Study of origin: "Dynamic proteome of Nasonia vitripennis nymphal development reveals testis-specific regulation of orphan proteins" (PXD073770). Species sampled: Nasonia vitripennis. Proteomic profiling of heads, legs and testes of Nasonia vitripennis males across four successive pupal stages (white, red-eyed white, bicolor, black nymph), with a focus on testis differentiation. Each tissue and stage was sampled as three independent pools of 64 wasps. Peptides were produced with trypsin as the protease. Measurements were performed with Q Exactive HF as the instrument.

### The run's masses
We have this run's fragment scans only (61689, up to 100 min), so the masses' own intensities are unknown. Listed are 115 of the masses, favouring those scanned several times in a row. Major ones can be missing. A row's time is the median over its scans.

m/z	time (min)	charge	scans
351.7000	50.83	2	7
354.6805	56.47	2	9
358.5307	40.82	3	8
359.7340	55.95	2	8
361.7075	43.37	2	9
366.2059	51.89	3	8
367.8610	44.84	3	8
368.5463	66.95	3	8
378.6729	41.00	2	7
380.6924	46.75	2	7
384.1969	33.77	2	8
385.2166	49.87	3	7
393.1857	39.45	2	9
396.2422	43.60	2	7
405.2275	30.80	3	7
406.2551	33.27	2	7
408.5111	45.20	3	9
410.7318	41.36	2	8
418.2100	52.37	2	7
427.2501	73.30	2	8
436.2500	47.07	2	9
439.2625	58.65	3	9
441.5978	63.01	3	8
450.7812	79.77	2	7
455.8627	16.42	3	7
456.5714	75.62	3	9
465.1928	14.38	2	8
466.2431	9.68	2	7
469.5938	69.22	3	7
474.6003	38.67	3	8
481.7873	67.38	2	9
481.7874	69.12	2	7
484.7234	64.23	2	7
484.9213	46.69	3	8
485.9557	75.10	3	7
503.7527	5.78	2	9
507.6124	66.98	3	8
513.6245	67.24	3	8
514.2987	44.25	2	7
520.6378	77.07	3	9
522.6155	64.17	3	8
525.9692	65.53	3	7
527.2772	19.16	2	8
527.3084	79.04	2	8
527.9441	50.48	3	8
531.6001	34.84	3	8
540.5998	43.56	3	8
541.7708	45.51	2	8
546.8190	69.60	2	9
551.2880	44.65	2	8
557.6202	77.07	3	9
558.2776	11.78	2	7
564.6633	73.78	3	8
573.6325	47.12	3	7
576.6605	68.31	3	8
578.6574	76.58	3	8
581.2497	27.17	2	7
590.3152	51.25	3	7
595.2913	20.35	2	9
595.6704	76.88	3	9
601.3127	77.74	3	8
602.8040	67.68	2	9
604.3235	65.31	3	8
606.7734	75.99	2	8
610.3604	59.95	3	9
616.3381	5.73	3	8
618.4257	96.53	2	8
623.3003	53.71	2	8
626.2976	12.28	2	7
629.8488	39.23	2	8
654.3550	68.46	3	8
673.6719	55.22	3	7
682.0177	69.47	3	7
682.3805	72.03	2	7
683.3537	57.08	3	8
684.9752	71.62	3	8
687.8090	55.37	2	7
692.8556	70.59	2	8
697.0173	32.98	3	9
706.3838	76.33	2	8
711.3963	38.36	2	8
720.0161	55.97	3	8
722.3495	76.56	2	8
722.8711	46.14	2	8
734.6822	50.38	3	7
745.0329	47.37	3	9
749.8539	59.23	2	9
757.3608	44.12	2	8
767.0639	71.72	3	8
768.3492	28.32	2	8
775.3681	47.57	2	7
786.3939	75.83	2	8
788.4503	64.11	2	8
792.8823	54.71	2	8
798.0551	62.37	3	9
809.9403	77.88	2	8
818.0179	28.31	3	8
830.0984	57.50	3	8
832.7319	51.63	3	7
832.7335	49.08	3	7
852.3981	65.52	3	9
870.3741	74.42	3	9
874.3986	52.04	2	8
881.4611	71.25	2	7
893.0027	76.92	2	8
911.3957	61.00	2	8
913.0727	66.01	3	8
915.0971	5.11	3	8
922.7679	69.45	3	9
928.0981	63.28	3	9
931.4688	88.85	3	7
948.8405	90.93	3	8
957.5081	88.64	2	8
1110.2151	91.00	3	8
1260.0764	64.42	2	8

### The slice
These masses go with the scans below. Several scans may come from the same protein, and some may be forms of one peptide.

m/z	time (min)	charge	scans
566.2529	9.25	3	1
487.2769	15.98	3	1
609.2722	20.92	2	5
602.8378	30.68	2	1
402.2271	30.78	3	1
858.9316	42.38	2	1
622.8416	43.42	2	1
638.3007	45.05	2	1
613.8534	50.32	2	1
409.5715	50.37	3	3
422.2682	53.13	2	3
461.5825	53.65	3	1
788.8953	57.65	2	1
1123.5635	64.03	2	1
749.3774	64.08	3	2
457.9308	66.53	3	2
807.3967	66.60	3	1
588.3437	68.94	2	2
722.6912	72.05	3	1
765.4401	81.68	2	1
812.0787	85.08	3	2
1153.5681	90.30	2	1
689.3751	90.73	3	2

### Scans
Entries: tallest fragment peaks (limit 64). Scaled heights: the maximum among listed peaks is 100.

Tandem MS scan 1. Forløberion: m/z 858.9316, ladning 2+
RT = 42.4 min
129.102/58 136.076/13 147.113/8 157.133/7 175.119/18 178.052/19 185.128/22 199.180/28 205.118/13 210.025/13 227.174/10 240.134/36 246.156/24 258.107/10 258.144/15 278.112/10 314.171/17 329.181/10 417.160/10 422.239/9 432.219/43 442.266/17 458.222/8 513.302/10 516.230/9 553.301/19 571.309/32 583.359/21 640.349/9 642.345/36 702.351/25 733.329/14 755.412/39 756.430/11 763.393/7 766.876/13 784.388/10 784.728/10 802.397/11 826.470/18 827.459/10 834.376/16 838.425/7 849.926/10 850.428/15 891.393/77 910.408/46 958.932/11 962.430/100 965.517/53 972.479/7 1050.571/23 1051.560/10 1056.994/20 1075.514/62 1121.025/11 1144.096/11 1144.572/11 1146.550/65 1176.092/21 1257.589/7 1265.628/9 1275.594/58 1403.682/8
Assignment: IAEKEALAGTWDGEAR
Assignment confidence: secure, 99%
Interpreted peaks:
y1: 175.119
y2: 246.156
y4: 432.219
y6: 733.329
y7: 834.376
y8: 891.393
y9: 962.430
y10: 1075.514
y11: 1146.550
y12: 1275.594
y13: 1403.682
y13(2+): 702.351
y14(2+): 766.876
y15(2+): 802.397
b2: 185.128
b3: 314.171
b4: 442.266
b5: 571.309
b6: 642.345
b8: 826.470
y12-18: 1257.589
b5-18: 553.301
a2: 157.133
prec-18(2+): 849.926
prec-17(2+): 850.428
int EK-18: 240.134
int GEA: 258.107
int EK: 258.144
int AEK: 329.181
int AEKE: 458.222

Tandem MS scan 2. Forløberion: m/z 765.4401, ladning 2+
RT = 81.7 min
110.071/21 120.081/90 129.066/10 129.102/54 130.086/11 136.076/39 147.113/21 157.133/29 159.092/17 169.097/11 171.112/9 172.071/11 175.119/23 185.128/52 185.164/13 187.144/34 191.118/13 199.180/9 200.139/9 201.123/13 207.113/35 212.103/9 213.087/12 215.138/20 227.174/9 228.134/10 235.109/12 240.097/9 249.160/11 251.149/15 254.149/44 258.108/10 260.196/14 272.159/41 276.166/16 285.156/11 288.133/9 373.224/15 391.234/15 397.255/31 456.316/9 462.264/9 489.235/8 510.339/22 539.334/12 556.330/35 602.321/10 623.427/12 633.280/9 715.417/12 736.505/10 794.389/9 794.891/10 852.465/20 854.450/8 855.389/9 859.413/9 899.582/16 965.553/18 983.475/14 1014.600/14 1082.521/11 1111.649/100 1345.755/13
Assignment: LASFPDYLLLHLK
Assignment confidence: secure, 99%
Interpreted peaks:
y1: 147.113
y2: 260.196
y3: 397.255
y4: 510.339
y5: 623.427
y6: 736.505
y8: 1014.600
y9: 1111.649
y9(2+): 556.330
y11: 1345.755
b2: 185.128
b3: 272.159
y1-18: 129.102
y1-17: 130.086
b3-18: 254.149
a2: 157.133
int LL-28: 199.180
int SF-28: 207.113
int PD: 213.087
int LL: 227.174
int SF: 235.109
int LH: 251.149
int PDYL: 489.235
int PDYLL: 602.321
immonium H: 110.071
immonium F: 120.081
immonium Y: 136.076

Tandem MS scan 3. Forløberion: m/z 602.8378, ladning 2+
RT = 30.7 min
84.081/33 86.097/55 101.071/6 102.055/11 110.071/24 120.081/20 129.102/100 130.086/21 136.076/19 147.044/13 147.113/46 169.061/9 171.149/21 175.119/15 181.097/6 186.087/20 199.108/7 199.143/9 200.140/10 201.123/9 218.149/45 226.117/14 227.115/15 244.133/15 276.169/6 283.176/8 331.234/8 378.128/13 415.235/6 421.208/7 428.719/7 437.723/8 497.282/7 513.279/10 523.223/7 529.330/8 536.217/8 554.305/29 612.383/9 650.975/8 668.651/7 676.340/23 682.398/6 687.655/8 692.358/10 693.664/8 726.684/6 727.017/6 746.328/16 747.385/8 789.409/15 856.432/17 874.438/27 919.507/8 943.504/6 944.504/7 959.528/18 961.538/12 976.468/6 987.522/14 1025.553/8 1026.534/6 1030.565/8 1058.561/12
Assignment: SRPSTFPTIAK
Assignment confidence: secure, 99%
Interpreted peaks:
y1: 147.113
y2: 218.149
y3: 331.234
y5: 529.330
y9: 961.538
b6: 676.340
b8: 874.438
b8(2+): 437.723
b9: 987.522
b10: 1058.561
y1-18: 129.102
y1-17: 130.086
y2-18: 200.140
y2-17: 201.123
y9-17: 944.504
b2-17: 227.115
b8-18: 856.432
b8-18(2+): 428.719
a9: 959.528
a10: 1030.565
immonium K-17: 84.081
immonium L/I: 86.097
immonium F: 120.081

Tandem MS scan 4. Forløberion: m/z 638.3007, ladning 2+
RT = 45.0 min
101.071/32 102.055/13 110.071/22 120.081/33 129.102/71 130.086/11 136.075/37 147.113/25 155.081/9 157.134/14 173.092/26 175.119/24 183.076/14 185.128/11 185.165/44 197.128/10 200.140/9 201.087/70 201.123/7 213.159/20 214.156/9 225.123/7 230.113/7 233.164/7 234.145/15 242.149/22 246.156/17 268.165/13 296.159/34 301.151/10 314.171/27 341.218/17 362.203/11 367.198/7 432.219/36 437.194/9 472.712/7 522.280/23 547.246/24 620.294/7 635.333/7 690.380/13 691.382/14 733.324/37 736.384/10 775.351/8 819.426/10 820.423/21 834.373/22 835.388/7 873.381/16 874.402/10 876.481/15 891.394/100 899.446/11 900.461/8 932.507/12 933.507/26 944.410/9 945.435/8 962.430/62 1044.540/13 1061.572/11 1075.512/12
Compared with scan 1, the neutral mass is about 441.26 Da lighter. The peaks in common include scan 1's y1, y2, y4, y6, y7, y8, y9 and y10. Moved by the same mass: that scan's b6 to 201.087 (b2 here).
Assignment: EALAGTWDGEAR
Assignment confidence: secure, 99%
Interpreted peaks:
y1: 175.119
y2: 246.156
y4: 432.219
y5: 547.246
y6: 733.324
y7: 834.373
y8: 891.394
y9: 962.430
y10: 1075.512
b2: 201.087
b3: 314.171
y8-18: 873.381
y8-18(2+): 437.194
y9-18(2+): 472.712
b2-18: 183.076
b3-18: 296.159
b4-18: 367.198
a1: 102.055
a2: 173.092
int AL-28: 157.134
int AL: 185.128
int AGT: 230.113
int LAG: 242.149
Likely interfering peptide: VLQLESQIQSK, charge 2, m/z 636.86; its peaks: y1 147.113, b2 213.159, y2 234.145, b3 341.218, y3 362.203, y6 690.380, y8 932.507

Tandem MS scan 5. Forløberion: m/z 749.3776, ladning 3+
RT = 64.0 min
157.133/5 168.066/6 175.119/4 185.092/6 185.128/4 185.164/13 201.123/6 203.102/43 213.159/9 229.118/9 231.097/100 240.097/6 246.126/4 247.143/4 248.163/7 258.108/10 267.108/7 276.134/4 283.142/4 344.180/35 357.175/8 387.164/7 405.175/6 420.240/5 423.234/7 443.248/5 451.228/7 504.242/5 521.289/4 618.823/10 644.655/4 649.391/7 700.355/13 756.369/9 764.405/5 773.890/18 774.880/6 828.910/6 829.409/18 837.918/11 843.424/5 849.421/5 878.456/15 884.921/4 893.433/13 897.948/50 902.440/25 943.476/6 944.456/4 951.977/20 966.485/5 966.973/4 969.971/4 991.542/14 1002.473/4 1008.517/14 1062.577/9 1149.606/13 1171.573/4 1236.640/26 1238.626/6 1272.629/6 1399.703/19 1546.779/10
Assignment: TEIVEQFYSSALNDKTTATK
Assignment confidence: secure, 99%
Interpreted peaks:
y2: 248.163
y4: 420.240
y5: 521.289
y6: 649.391
y7: 764.405
y8: 878.456
y9: 991.542
y10: 1062.577
y11: 1149.606
y12: 1236.640
y12(2+): 618.823
y13: 1399.703
y14: 1546.779
y14(2+): 773.890
y15(2+): 837.918
y16(2+): 902.440
y17(2+): 951.977
y18(2+): 1008.517
b2: 231.097
b3: 344.180
b4: 443.248
b6: 700.355
y15-18(2+): 828.910
y16-18(2+): 893.433
b7-18: 829.409
a2: 203.102
int AL-28: 157.133
int AL: 185.128
int IV-28: 185.164
int VE-28: 201.123
int IV: 213.159
int VE: 229.118
int EQ-18: 240.097
int EQ: 258.108
int QF: 276.134
int VEQ: 357.175
int EQF-18: 387.164
int EQF: 405.175
int VEQF: 504.242

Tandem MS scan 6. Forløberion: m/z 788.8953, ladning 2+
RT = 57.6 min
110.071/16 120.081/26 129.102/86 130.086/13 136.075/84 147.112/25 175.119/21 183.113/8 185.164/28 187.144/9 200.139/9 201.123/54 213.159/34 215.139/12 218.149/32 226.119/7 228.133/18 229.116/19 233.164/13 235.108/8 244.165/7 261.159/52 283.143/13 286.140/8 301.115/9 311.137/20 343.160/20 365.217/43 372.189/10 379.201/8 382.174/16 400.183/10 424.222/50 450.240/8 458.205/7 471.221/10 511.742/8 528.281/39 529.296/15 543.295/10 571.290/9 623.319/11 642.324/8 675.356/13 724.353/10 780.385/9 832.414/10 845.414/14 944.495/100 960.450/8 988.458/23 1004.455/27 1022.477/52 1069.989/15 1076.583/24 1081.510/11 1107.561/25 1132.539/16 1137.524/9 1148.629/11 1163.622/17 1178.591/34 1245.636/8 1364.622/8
Assignment: LVLNDPGADDSGLYK
Assignment confidence: probable, 90%
Interpreted peaks:
y1: 147.112
y10: 1022.477
y10(2+): 511.742
y13: 1364.622
b2: 213.159
y1-18: 129.102
y1-17: 130.086
a2: 185.164
prec-17(2+): 780.385
int PGA: 226.119
int LND: 343.160
immonium Y: 136.075

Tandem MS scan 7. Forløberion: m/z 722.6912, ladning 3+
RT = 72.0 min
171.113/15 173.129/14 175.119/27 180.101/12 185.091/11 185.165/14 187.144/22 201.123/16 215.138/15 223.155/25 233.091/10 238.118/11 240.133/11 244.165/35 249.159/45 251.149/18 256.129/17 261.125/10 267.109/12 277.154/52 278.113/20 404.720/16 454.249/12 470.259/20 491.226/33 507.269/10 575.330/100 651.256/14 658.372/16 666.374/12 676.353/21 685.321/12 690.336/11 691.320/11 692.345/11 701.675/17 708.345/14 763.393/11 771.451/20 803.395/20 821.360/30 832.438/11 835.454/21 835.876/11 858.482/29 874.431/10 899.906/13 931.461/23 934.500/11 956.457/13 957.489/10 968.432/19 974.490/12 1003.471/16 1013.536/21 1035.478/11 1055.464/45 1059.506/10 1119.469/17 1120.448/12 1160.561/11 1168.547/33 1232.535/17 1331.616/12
Assignment: YNYEEKYEIVLM[Oxidation]PGFVR
Assignment confidence: probable, 90%
Interpreted peaks:
y1: 175.119
y5: 575.330
y7: 835.454
y8: 934.500
b2: 278.113
b8: 1119.469
b9: 1232.535
b10: 1331.616
y7-64: 771.451
b13-18(2+): 835.876

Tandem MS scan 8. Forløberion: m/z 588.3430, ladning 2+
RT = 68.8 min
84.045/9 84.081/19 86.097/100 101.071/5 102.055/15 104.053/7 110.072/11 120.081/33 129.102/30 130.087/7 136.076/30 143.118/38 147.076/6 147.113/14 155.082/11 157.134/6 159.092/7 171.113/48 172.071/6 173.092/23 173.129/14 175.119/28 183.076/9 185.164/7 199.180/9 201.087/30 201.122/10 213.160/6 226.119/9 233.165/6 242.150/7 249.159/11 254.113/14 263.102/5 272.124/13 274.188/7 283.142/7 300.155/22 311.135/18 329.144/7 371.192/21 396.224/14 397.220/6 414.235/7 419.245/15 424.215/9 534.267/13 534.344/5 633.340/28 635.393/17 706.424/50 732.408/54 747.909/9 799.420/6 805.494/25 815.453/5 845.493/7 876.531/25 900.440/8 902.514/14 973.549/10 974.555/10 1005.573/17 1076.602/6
Assignment: VAEAVATFLVR
Assignment confidence: secure, 99%
Interpreted peaks:
y1: 175.119
y2: 274.188
y4: 534.344
y5: 635.393
y6: 706.424
y7: 805.494
y8: 876.531
y9: 1005.573
y10: 1076.602
b2: 171.113
b3: 300.155
b4: 371.192
a2: 143.118
int AT-18: 155.082
int AT: 173.092
int AE-18: 183.076
int LV-28: 185.164
int AE: 201.087
int LV: 213.160
int AVA: 242.150
int AEA-18: 254.113
int AEA: 272.124
immonium E-18: 84.045
immonium L/I: 86.097
immonium E: 102.055
immonium F: 120.081

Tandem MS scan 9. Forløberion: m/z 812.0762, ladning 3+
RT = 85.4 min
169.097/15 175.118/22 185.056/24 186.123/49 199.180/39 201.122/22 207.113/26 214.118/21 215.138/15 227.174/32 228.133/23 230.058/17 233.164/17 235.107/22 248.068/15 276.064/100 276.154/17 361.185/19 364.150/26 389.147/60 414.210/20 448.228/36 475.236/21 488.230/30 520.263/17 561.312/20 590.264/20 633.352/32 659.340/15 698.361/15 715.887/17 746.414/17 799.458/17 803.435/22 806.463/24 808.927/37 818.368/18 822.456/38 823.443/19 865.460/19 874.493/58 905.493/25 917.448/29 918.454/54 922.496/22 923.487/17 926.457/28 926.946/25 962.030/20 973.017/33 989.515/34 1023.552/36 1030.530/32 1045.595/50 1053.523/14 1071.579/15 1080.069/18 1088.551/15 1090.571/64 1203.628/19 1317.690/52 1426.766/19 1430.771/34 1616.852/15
Assignment: C[Carbamidomethyl]DLTTNLWLNLTDGAILC[Carbamidomethyl]GRK
Assignment confidence: secure, 99%
Interpreted peaks:
y4: 520.263
y5: 633.352
y8: 874.493
y9: 989.515
y10: 1090.571
y11: 1203.628
y12: 1317.690
y12(2+): 659.340
y13: 1430.771
y13(2+): 715.887
y14: 1616.852
y14(2+): 808.927
y15(2+): 865.460
y16(2+): 922.496
y17(2+): 973.017
y18(2+): 1023.552
y19(2+): 1080.069
b2: 276.064
b3: 389.147
b7: 818.368
y19-17(2+): 1071.579
a2: 248.068
int IL-28: 199.180
int LT: 215.138
int IL: 227.174
int NL: 228.133
int NLW: 414.210

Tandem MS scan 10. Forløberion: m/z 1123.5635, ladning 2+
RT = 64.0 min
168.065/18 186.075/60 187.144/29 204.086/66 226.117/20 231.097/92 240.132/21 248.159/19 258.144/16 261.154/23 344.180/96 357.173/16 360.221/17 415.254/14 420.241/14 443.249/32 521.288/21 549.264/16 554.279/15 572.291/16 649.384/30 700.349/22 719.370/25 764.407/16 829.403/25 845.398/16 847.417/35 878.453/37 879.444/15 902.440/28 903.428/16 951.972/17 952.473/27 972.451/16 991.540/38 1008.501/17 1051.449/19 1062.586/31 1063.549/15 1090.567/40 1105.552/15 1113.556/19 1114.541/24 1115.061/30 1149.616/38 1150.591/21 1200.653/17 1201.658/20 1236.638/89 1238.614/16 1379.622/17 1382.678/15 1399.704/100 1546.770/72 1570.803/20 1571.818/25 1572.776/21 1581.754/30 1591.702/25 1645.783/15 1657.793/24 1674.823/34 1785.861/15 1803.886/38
Same neutral mass as scan 5, in a different charge state and at about the same time. Recurring here: scan 5's y10, y11, y12, y13, y14, y16(2+), y17(2+) and y18(2+).
Assignment: TEIVEQFYSSALNDKTTATK
Assignment confidence: secure, 99%
Interpreted peaks:
y2: 248.159
y4: 420.241
y5: 521.288
y6: 649.384
y7: 764.407
y8: 878.453
y9: 991.540
y10: 1062.586
y11: 1149.616
y12: 1236.638
y13: 1399.704
y14: 1546.770
y15: 1674.823
y16: 1803.886
y16(2+): 902.440
y17(2+): 951.972
y18(2+): 1008.501
b2: 231.097
b3: 344.180
b4: 443.249
b5: 572.291
b6: 700.349
b7: 847.417
y13-17: 1382.678
y15-17: 1657.793
y16-18: 1785.861
b5-18: 554.279
b7-18: 829.403
a4: 415.254
prec-18(2+): 1114.541
prec-17(2+): 1115.061
int VEQ: 357.173
y17(2+) M+1: 952.473

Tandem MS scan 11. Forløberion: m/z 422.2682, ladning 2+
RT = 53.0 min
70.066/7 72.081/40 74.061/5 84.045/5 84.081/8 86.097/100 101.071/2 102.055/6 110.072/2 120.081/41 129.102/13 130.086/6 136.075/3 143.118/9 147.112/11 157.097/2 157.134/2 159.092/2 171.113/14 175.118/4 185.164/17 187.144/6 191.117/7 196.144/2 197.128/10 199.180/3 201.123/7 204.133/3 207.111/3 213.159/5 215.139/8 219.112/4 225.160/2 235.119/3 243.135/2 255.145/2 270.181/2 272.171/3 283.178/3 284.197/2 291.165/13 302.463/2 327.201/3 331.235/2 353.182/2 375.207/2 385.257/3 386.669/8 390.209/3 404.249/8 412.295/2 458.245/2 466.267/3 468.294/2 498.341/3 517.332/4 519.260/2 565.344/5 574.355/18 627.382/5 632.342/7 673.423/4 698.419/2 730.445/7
Assignment: LGVGLLSGK
Assignment confidence: secure, 99%
Interpreted peaks:
y1: 147.112
y2: 204.133
y3: 291.165
y4: 404.249
y5: 517.332
y6: 574.355
y7: 673.423
y8: 730.445
b2: 171.113
b3: 270.181
b4: 327.201
y1-18: 129.102
y1-17: 130.086
a2: 143.118
int GV: 157.097
int LS: 201.123
int GLL: 284.197
immonium V: 72.081
immonium K-17: 84.081
immonium L/I: 86.097

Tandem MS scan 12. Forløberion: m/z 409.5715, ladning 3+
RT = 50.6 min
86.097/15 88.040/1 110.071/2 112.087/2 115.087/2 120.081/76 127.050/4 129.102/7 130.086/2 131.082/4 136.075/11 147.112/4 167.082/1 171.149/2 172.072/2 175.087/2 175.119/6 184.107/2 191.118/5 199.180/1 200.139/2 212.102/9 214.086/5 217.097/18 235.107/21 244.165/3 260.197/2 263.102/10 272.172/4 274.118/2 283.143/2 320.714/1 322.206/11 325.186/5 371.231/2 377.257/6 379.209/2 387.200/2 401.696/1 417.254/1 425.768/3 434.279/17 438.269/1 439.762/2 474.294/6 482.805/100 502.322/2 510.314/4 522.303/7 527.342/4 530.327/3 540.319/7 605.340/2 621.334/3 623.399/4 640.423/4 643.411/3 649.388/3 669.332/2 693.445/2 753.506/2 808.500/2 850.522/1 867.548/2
Assignment: FDPNLIVRPR
Assignment confidence: secure, 99%
Interpreted peaks:
y1: 175.119
y2: 272.172
y4: 527.342
y5: 640.423
y5(2+): 320.714
y6: 753.506
y6(2+): 377.257
y7: 867.548
y7(2+): 434.279
y8(2+): 482.805
y8(3+): 322.206
y9(2+): 540.319
b2: 263.102
y4-17: 510.314
y5-17: 623.399
y7-17: 850.522
y7-17(2+): 425.768
y8-17(2+): 474.294
a2: 235.107
int PN-28: 184.107
int PN: 212.102
int PNL: 325.186
int PNLI: 438.269
immonium L/I: 86.097
immonium D: 88.040
immonium R-17: 112.087
immonium F: 120.081

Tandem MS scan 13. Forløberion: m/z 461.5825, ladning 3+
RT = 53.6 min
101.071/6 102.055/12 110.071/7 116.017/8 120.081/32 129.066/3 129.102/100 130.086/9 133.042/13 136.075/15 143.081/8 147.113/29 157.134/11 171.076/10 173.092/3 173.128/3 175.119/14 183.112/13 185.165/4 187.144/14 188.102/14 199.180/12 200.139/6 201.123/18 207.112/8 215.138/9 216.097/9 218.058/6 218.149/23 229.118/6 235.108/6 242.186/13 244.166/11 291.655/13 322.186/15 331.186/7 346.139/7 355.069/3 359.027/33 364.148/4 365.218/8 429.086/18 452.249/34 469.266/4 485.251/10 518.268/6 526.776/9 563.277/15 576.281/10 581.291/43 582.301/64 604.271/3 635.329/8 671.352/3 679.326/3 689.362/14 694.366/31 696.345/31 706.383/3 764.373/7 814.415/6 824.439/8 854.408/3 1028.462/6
Assignment: IKLSSC[Carbamidomethyl]LESFAK
Assignment confidence: secure, 99%
Interpreted peaks:
y1: 147.113
y2: 218.149
y3: 365.218
y3(2+): 183.112
y4: 452.249
y5: 581.291
y7: 854.408
y9: 1028.462
y11(2+): 635.329
b2: 242.186
b6: 689.362
y1-18: 129.102
y1-17: 130.086
y2-18: 200.139
y2-17: 201.123
y5-18: 563.277
b6-18: 671.352
int ESF-18: 346.139
int ESF: 364.148
immonium E: 102.055
immonium F: 120.081
immonium C(cam): 133.042

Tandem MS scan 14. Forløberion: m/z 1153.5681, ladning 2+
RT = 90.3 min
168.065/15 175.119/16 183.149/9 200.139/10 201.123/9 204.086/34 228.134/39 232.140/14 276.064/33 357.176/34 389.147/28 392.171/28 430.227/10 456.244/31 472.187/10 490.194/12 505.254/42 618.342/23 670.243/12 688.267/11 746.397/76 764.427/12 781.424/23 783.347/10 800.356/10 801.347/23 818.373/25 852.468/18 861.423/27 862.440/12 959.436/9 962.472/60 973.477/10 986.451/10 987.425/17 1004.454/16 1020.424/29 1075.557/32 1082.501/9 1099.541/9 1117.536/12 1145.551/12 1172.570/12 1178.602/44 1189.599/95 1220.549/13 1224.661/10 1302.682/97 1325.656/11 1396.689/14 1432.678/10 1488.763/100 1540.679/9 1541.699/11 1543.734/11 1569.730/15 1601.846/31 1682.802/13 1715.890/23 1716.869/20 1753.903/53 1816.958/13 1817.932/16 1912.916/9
Compared with scan 9, this peptide measures about 128.09 Da lighter. The peaks in common include that scan's b2, b3 and b7. Moved by the same mass: scan 9's y4 to 392.171 (y3 here), y5 to 505.254 (y4 here), y8 to 746.397 (y7 here), y9 to 861.423 (y8 here), y10 to 962.472 (y9 here).
Assignment: C[Carbamidomethyl]DLTTNLWLNLTDGAILC[Carbamidomethyl]GR
Assignment confidence: secure, 99%
Interpreted peaks:
y1: 175.119
y2: 232.140
y3: 392.171
y4: 505.254
y5: 618.342
y7: 746.397
y8: 861.423
y9: 962.472
y10: 1075.557
y11: 1189.599
y12: 1302.682
y13: 1488.763
y14: 1601.846
y15: 1715.890
b2: 276.064
b3: 389.147
b4: 490.194
b7: 818.373
b8: 1004.454
b9: 1117.536
y11-17: 1172.570
b4-18: 472.187
b6-17: 688.267
b7-18: 800.356
b7-17: 801.347
b8-17: 987.425
int NL-28: 200.139
int NL: 228.134
int DGAI: 357.176
int LTTN: 430.227

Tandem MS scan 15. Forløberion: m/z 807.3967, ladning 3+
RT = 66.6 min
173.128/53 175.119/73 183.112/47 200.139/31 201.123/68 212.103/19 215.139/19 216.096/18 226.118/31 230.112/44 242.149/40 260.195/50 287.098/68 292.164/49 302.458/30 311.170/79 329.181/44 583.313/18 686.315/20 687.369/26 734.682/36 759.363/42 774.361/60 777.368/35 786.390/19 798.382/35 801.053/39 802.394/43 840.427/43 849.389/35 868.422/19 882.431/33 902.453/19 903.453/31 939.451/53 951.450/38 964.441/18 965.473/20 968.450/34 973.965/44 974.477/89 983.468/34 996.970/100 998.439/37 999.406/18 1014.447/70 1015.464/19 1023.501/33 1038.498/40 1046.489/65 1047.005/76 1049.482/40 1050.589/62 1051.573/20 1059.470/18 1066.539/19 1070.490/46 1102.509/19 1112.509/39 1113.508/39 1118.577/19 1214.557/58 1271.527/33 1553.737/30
Assignment: VTQVGGDFVNLSWDKPETDGGAK
Assignment confidence: probable, 90%
Interpreted peaks:
y8: 774.361
y9: 902.453
y14(2+): 759.363
y16(2+): 882.431
y18(2+): 968.450
y19(2+): 996.970
y20(2+): 1046.489
b2: 201.123
b3: 329.181
b9: 903.453
y2-18: 200.139
b2-18: 183.112
b3-18: 311.170
a2: 173.128

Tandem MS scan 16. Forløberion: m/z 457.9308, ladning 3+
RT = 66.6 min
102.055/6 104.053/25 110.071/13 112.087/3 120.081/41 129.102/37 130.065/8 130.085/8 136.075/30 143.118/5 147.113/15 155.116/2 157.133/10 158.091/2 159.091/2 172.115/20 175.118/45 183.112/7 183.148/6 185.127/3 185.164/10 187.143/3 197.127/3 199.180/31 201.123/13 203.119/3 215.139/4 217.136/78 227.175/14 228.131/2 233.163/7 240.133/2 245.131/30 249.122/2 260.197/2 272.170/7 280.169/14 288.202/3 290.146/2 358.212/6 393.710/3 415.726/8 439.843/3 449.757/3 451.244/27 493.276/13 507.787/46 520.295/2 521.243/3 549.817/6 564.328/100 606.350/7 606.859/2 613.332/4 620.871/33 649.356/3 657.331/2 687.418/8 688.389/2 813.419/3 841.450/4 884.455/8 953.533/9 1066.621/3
Assignment: MLLLAGVDRLDR
Assignment confidence: secure, 99%
Interpreted peaks:
y1: 175.118
y2: 290.146
y4(2+): 280.169
y7(2+): 415.726
y8(2+): 451.244
y9(2+): 507.787
y10(2+): 564.328
y11(2+): 620.871
b2: 245.131
b3: 358.212
y1-17: 158.091
y5-17: 657.331
y7-17: 813.419
y8-17: 884.455
a2: 217.136
int LA-28: 157.133
int LA: 185.127
int LL-28: 199.180
int LL: 227.175
int AGV: 228.131
immonium M: 104.053
immonium R-17: 112.087

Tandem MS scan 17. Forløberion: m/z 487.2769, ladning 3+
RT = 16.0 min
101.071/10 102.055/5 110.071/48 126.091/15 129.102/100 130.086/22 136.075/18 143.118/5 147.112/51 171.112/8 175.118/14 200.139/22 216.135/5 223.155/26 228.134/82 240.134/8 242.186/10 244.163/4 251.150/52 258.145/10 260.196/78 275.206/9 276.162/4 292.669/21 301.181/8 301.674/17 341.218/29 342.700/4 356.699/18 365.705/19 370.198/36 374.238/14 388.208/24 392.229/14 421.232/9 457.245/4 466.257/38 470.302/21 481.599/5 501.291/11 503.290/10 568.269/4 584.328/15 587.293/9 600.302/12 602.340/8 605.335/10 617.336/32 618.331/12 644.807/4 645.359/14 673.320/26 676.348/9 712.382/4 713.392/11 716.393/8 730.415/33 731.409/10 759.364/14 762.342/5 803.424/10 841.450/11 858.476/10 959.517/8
Assignment: HLHLTQLNNNKK
Assignment confidence: secure, 99%
Interpreted peaks:
y1: 147.112
y2: 275.206
y4: 503.290
y5: 617.336
y6: 730.415
y7: 858.476
y8: 959.517
y10(2+): 605.335
b2: 251.150
b3: 388.208
b4: 501.291
b5: 602.340
b5(2+): 301.674
b6(2+): 365.705
y1-18: 129.102
y1-17: 130.086
y5-17: 600.302
y6-17: 713.392
y7-17: 841.450
y7-17(2+): 421.232
b3-18: 370.198
b5-18: 584.328
b5-18(2+): 292.669
b6-18: 712.382
b6-18(2+): 356.699
a2: 223.155
prec-17(3+): 481.599
int LN-28: 200.139
int LN: 228.134
immonium Q: 101.071
immonium H: 110.071

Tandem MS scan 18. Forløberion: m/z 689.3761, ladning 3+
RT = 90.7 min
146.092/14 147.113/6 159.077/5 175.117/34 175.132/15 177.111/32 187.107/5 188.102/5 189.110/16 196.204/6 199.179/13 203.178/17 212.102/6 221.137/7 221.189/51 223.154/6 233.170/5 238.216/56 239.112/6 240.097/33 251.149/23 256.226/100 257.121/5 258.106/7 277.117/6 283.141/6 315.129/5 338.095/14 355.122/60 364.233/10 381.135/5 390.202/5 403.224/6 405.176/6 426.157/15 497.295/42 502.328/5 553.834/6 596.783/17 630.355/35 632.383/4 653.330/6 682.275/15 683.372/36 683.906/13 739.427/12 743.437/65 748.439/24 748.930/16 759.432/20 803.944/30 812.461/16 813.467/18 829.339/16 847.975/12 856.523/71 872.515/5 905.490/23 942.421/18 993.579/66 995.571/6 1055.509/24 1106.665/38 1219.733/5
Assignment: QQDAQEFILHLINILDR
Assignment confidence: secure, 99%
Interpreted peaks:
y1: 175.117
y3: 403.224
y5: 630.355
y6: 743.437
y7: 856.523
y8: 993.579
y8(2+): 497.295
y9: 1106.665
y9(2+): 553.834
y10: 1219.733
y11(2+): 683.906
y12(2+): 748.439
y13(2+): 812.461
y14(2+): 847.975
y15(2+): 905.490
b2: 257.121
y12-18(2+): 739.427
y13-17(2+): 803.944
b2-18: 239.112
b2-17: 240.097
b3-17: 355.122
b4-17: 426.157
b6-18: 682.275
b7-18: 829.339
b8-18: 942.421
b9-18: 1055.509
b10-18(2+): 596.783
b11-18(2+): 653.330
prec-18(3+): 683.372
int LH-28: 223.154
int LH: 251.149
int QE: 258.106
int EF: 277.117
int QDA: 315.129
int ILH: 364.233
int EFI: 390.202
int QEF: 405.176

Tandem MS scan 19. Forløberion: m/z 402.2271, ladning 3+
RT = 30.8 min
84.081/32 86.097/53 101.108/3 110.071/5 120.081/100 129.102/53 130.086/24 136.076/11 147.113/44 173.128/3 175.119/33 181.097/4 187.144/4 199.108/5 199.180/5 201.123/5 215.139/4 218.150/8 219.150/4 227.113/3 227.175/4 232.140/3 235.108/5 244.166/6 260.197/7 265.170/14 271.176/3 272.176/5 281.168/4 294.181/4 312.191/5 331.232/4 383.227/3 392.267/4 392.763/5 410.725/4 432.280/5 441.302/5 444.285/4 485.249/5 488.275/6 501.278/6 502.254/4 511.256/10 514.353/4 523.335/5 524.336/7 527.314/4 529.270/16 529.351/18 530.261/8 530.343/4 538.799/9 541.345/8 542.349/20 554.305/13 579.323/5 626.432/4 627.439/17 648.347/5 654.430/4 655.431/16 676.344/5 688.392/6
Same neutral mass as scan 3, at another charge and at about the same time. The peaks in common include scan 3's b6, y1, y2 and y3.
Assignment: SRPSTFPTIAK
Assignment confidence: secure, 99%
Interpreted peaks:
y1: 147.113
y2: 218.150
y3: 331.232
y4: 432.280
y5(2+): 265.170
b5: 529.270
b6: 676.344
y1-18: 129.102
y1-17: 130.086
y2-17: 201.123
b2-17: 227.113
b5-18: 511.256
a5: 501.278
a6: 648.347
int PT-18: 181.097
int TI-28: 187.144
int PT: 199.108
int TI: 215.139
int PTI-18: 294.181
int PTI: 312.191
int PTIA: 383.227
int PSTFP: 530.261
immonium K-17: 84.081
immonium L/I: 86.097
immonium K: 101.108
immonium F: 120.081

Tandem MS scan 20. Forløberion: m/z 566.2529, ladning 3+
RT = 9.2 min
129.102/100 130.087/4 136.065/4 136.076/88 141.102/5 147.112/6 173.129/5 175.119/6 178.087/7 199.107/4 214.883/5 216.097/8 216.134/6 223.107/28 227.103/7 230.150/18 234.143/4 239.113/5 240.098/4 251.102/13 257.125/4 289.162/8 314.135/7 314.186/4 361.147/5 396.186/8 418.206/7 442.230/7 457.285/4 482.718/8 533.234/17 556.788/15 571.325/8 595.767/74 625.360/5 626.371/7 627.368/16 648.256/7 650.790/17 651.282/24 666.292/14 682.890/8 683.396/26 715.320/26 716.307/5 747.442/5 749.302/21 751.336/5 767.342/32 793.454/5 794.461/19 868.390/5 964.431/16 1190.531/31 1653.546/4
Assignment: YSQQPESKTDDENR
Assignment confidence: secure, 99%
Interpreted peaks:
y1: 175.119
y2: 289.162
y3: 418.206
y4: 533.234
y5: 648.256
y6: 749.302
y8: 964.431
y8(2+): 482.718
y10: 1190.531
y10(2+): 595.767
y13(2+): 767.342
b2: 251.102
y11-18(2+): 650.790
y11-17(2+): 651.282
y12-17(2+): 715.320
b3-18: 361.147
a2: 223.107
int PE-28: 199.107
int SQ: 216.097
int SK: 216.134
int PE: 227.103
int KT: 230.150
int QQ: 257.125
int PES: 314.135
int PESK: 442.230
immonium Y: 136.076

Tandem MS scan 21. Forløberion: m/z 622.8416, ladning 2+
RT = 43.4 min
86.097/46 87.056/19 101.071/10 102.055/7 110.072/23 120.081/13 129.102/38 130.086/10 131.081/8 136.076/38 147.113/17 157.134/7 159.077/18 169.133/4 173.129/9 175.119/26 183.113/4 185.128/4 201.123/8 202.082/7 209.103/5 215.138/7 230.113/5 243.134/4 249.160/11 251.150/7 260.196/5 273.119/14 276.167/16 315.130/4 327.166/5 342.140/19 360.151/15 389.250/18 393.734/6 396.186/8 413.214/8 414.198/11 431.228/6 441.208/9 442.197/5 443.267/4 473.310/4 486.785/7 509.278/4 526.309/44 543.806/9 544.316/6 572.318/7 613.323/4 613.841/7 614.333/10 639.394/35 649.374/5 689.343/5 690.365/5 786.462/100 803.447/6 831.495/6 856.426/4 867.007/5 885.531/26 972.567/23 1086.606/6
Assignment: TGNSVFLHITR
Assignment confidence: secure, 99%
Interpreted peaks:
y1: 175.119
y2: 276.167
y3: 389.250
y4: 526.309
y5: 639.394
y6: 786.462
y6(2+): 393.734
y7: 885.531
y7(2+): 443.267
y8: 972.567
y8(2+): 486.785
y9: 1086.606
y9(2+): 543.806
y10(2+): 572.318
b2: 159.077
b3: 273.119
b4: 360.151
b8: 856.426
y4-17: 509.278
b4-18: 342.140
b5-18: 441.208
b5-17: 442.197
a2: 131.081
prec-18(2+): 613.841
prec-17(2+): 614.333
int NS: 202.082
int IT: 215.138
int LH: 251.150
immonium L/I: 86.097
immonium N: 87.056
immonium H: 110.072
immonium F: 120.081

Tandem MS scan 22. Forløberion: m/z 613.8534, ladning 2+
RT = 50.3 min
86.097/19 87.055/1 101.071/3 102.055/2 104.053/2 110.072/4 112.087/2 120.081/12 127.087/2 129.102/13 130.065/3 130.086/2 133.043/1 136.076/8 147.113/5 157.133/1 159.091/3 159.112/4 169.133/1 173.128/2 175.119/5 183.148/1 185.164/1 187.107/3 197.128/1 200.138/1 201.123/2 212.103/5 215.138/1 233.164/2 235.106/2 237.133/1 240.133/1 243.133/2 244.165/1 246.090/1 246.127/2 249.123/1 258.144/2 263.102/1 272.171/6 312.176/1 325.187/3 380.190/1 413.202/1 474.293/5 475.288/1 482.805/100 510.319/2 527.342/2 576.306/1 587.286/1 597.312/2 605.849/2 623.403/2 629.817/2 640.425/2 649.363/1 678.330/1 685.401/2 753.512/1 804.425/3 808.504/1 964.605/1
Same neutral mass as scan 12, at another charge and at about the same time. Shared peaks include that scan's b2, y1, y2, y4, y5, y6 and y8(2+).
Assignment: FDPNLIVRPR
Assignment confidence: secure, 99%
Interpreted peaks:
y1: 175.119
y2: 272.171
y4: 527.342
y5: 640.425
y6: 753.512
y8: 964.605
y8(2+): 482.805
b2: 263.102
b5: 587.286
y4-17: 510.319
y5-17: 623.403
y8-17(2+): 474.293
a2: 235.106
int PN: 212.103
int PNL: 325.187
immonium L/I: 86.097
immonium N: 87.055
immonium R-17: 112.087
immonium F: 120.081

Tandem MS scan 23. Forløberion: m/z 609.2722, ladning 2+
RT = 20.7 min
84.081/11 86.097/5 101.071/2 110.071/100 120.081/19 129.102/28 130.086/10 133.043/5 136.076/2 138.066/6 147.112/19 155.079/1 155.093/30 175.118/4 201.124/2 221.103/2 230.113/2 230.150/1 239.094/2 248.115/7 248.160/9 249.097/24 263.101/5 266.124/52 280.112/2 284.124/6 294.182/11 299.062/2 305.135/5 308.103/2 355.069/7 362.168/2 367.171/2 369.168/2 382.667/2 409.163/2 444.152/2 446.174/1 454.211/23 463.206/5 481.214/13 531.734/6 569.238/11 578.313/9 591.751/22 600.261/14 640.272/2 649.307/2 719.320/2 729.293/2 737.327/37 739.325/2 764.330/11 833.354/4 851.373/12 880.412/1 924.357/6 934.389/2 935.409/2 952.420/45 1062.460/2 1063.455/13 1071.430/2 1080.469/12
Assignment: HQTNPADC[Carbamidomethyl]FK
Assignment confidence: secure, 99%
Interpreted peaks:
y1: 147.112
y2: 294.182
y3: 454.211
y4: 569.238
y5: 640.272
y6: 737.327
y6(2+): 369.168
y7: 851.373
y8: 952.420
y9: 1080.469
b2: 266.124
b3: 367.171
b4: 481.214
b6: 649.307
b7: 764.330
b7(2+): 382.667
b8: 924.357
b9: 1071.430
y1-18: 129.102
y1-17: 130.086
y6-18: 719.320
y7-18: 833.354
y9-18: 1062.460
y9-17: 1063.455
y9-18(2+): 531.734
b2-18: 248.115
b2-17: 249.097
b4-18: 463.206
prec-18(2+): 600.261
int QT: 230.113
int PAD: 284.124
int PADC[Carbamidomethyl]: 444.152
immonium K-17: 84.081
immonium Q: 101.071
immonium H: 110.071
immonium F: 120.081
immonium C(cam): 133.043

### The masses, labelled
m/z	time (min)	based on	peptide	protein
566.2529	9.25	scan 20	YSQQPESKTDDENR	Ubiquitin carboxyl-terminal hydrolase (A0A7M7QS81)
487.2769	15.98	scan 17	HLHLTQLNNNKK	Ubiquitin carboxyl-terminal hydrolase (A0A7M7QS81)
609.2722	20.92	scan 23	HQTNPADC[Carbamidomethyl]FK	Ubiquitin carboxyl-terminal hydrolase (A0A7M7QS81)
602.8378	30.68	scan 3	SRPSTFPTIAK	Protein phosphatase methylesterase 1 (A0A7M7QTY1)
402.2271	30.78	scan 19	SRPSTFPTIAK	Protein phosphatase methylesterase 1 (A0A7M7QTY1)
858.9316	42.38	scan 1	IAEKEALAGTWDGEAR	Ubiquitin carboxyl-terminal hydrolase (A0A7M7QS81)
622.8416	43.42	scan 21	TGNSVFLHITR	Ubiquitin carboxyl-terminal hydrolase (A0A7M7QS81)
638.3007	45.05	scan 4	EALAGTWDGEAR	Ubiquitin carboxyl-terminal hydrolase (A0A7M7QS81)
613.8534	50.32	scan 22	FDPNLIVRPR	Ubiquitin carboxyl-terminal hydrolase (A0A7M7QS81)
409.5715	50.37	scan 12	FDPNLIVRPR	Ubiquitin carboxyl-terminal hydrolase (A0A7M7QS81)
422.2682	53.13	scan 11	LGVGLLSGK	Ubiquitin carboxyl-terminal hydrolase (A0A7M7QS81)
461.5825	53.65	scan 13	IKLSSC[Carbamidomethyl]LESFAK	Ubiquitin carboxyl-terminal hydrolase (A0A7M7QS81)
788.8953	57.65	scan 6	LVLNDPGADDSGLYK	non-specific serine/threonine protein kinase (A0A7M7T6N7)
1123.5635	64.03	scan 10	TEIVEQFYSSALNDKTTATK	Ubiquitin carboxyl-terminal hydrolase (A0A7M7QS81)
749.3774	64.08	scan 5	TEIVEQFYSSALNDKTTATK	Ubiquitin carboxyl-terminal hydrolase (A0A7M7QS81)
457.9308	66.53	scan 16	MLLLAGVDRLDR	Protein phosphatase methylesterase 1 (A0A7M7QTY1)
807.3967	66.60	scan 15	VTQVGGDFVNLSWDKPETDGGAK	non-specific serine/threonine protein kinase (A0A7M7T6N7)
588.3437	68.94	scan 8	VAEAVATFLVR	Protein phosphatase methylesterase 1 (A0A7M7QTY1)
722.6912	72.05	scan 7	YNYEEKYEIVLM[Oxidation]PGFVR	Ubiquitin carboxyl-terminal hydrolase (A0A7M7QS81)
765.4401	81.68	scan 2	LASFPDYLLLHLK	Ubiquitin carboxyl-terminal hydrolase (A0A7M7QS81)
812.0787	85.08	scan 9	C[Carbamidomethyl]DLTTNLWLNLTDGAILC[Carbamidomethyl]GRK	Ubiquitin carboxyl-terminal hydrolase (A0A7M7QS81)
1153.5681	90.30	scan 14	C[Carbamidomethyl]DLTTNLWLNLTDGAILC[Carbamidomethyl]GR	Ubiquitin carboxyl-terminal hydrolase (A0A7M7QS81)
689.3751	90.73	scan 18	QQDAQEFILHLINILDR	Ubiquitin carboxyl-terminal hydrolase (A0A7M7QS81)

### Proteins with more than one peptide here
- Scans 1, 2, 4, 5, 7, 9, 10, 11, 12, 13, 14, 17, 18, 20, 21, 22 and 23: 15 peptides of Ubiquitin carboxyl-terminal hydrolase (100122689, A0A7M7QS81). These scans cover residues 60-70, 106-122, 150-165, 170-181, 192-212, 371-393, 417-433, 437-446, 502-543 and 547-559 of its 799 residues.
- Scans 3, 8, 16 and 19: 3 peptides of Protein phosphatase methylesterase 1 (116415689, A0A7M7QTY1). These scans cover residues 189-199, 313-324 and 355-365 of its 382 residues.
- Scans 6 and 15: 2 peptides of non-specific serine/threonine protein kinase (A0A7M7T6N7). These scans cover residues 604-618 and 8012-8034 of its 9453 residues.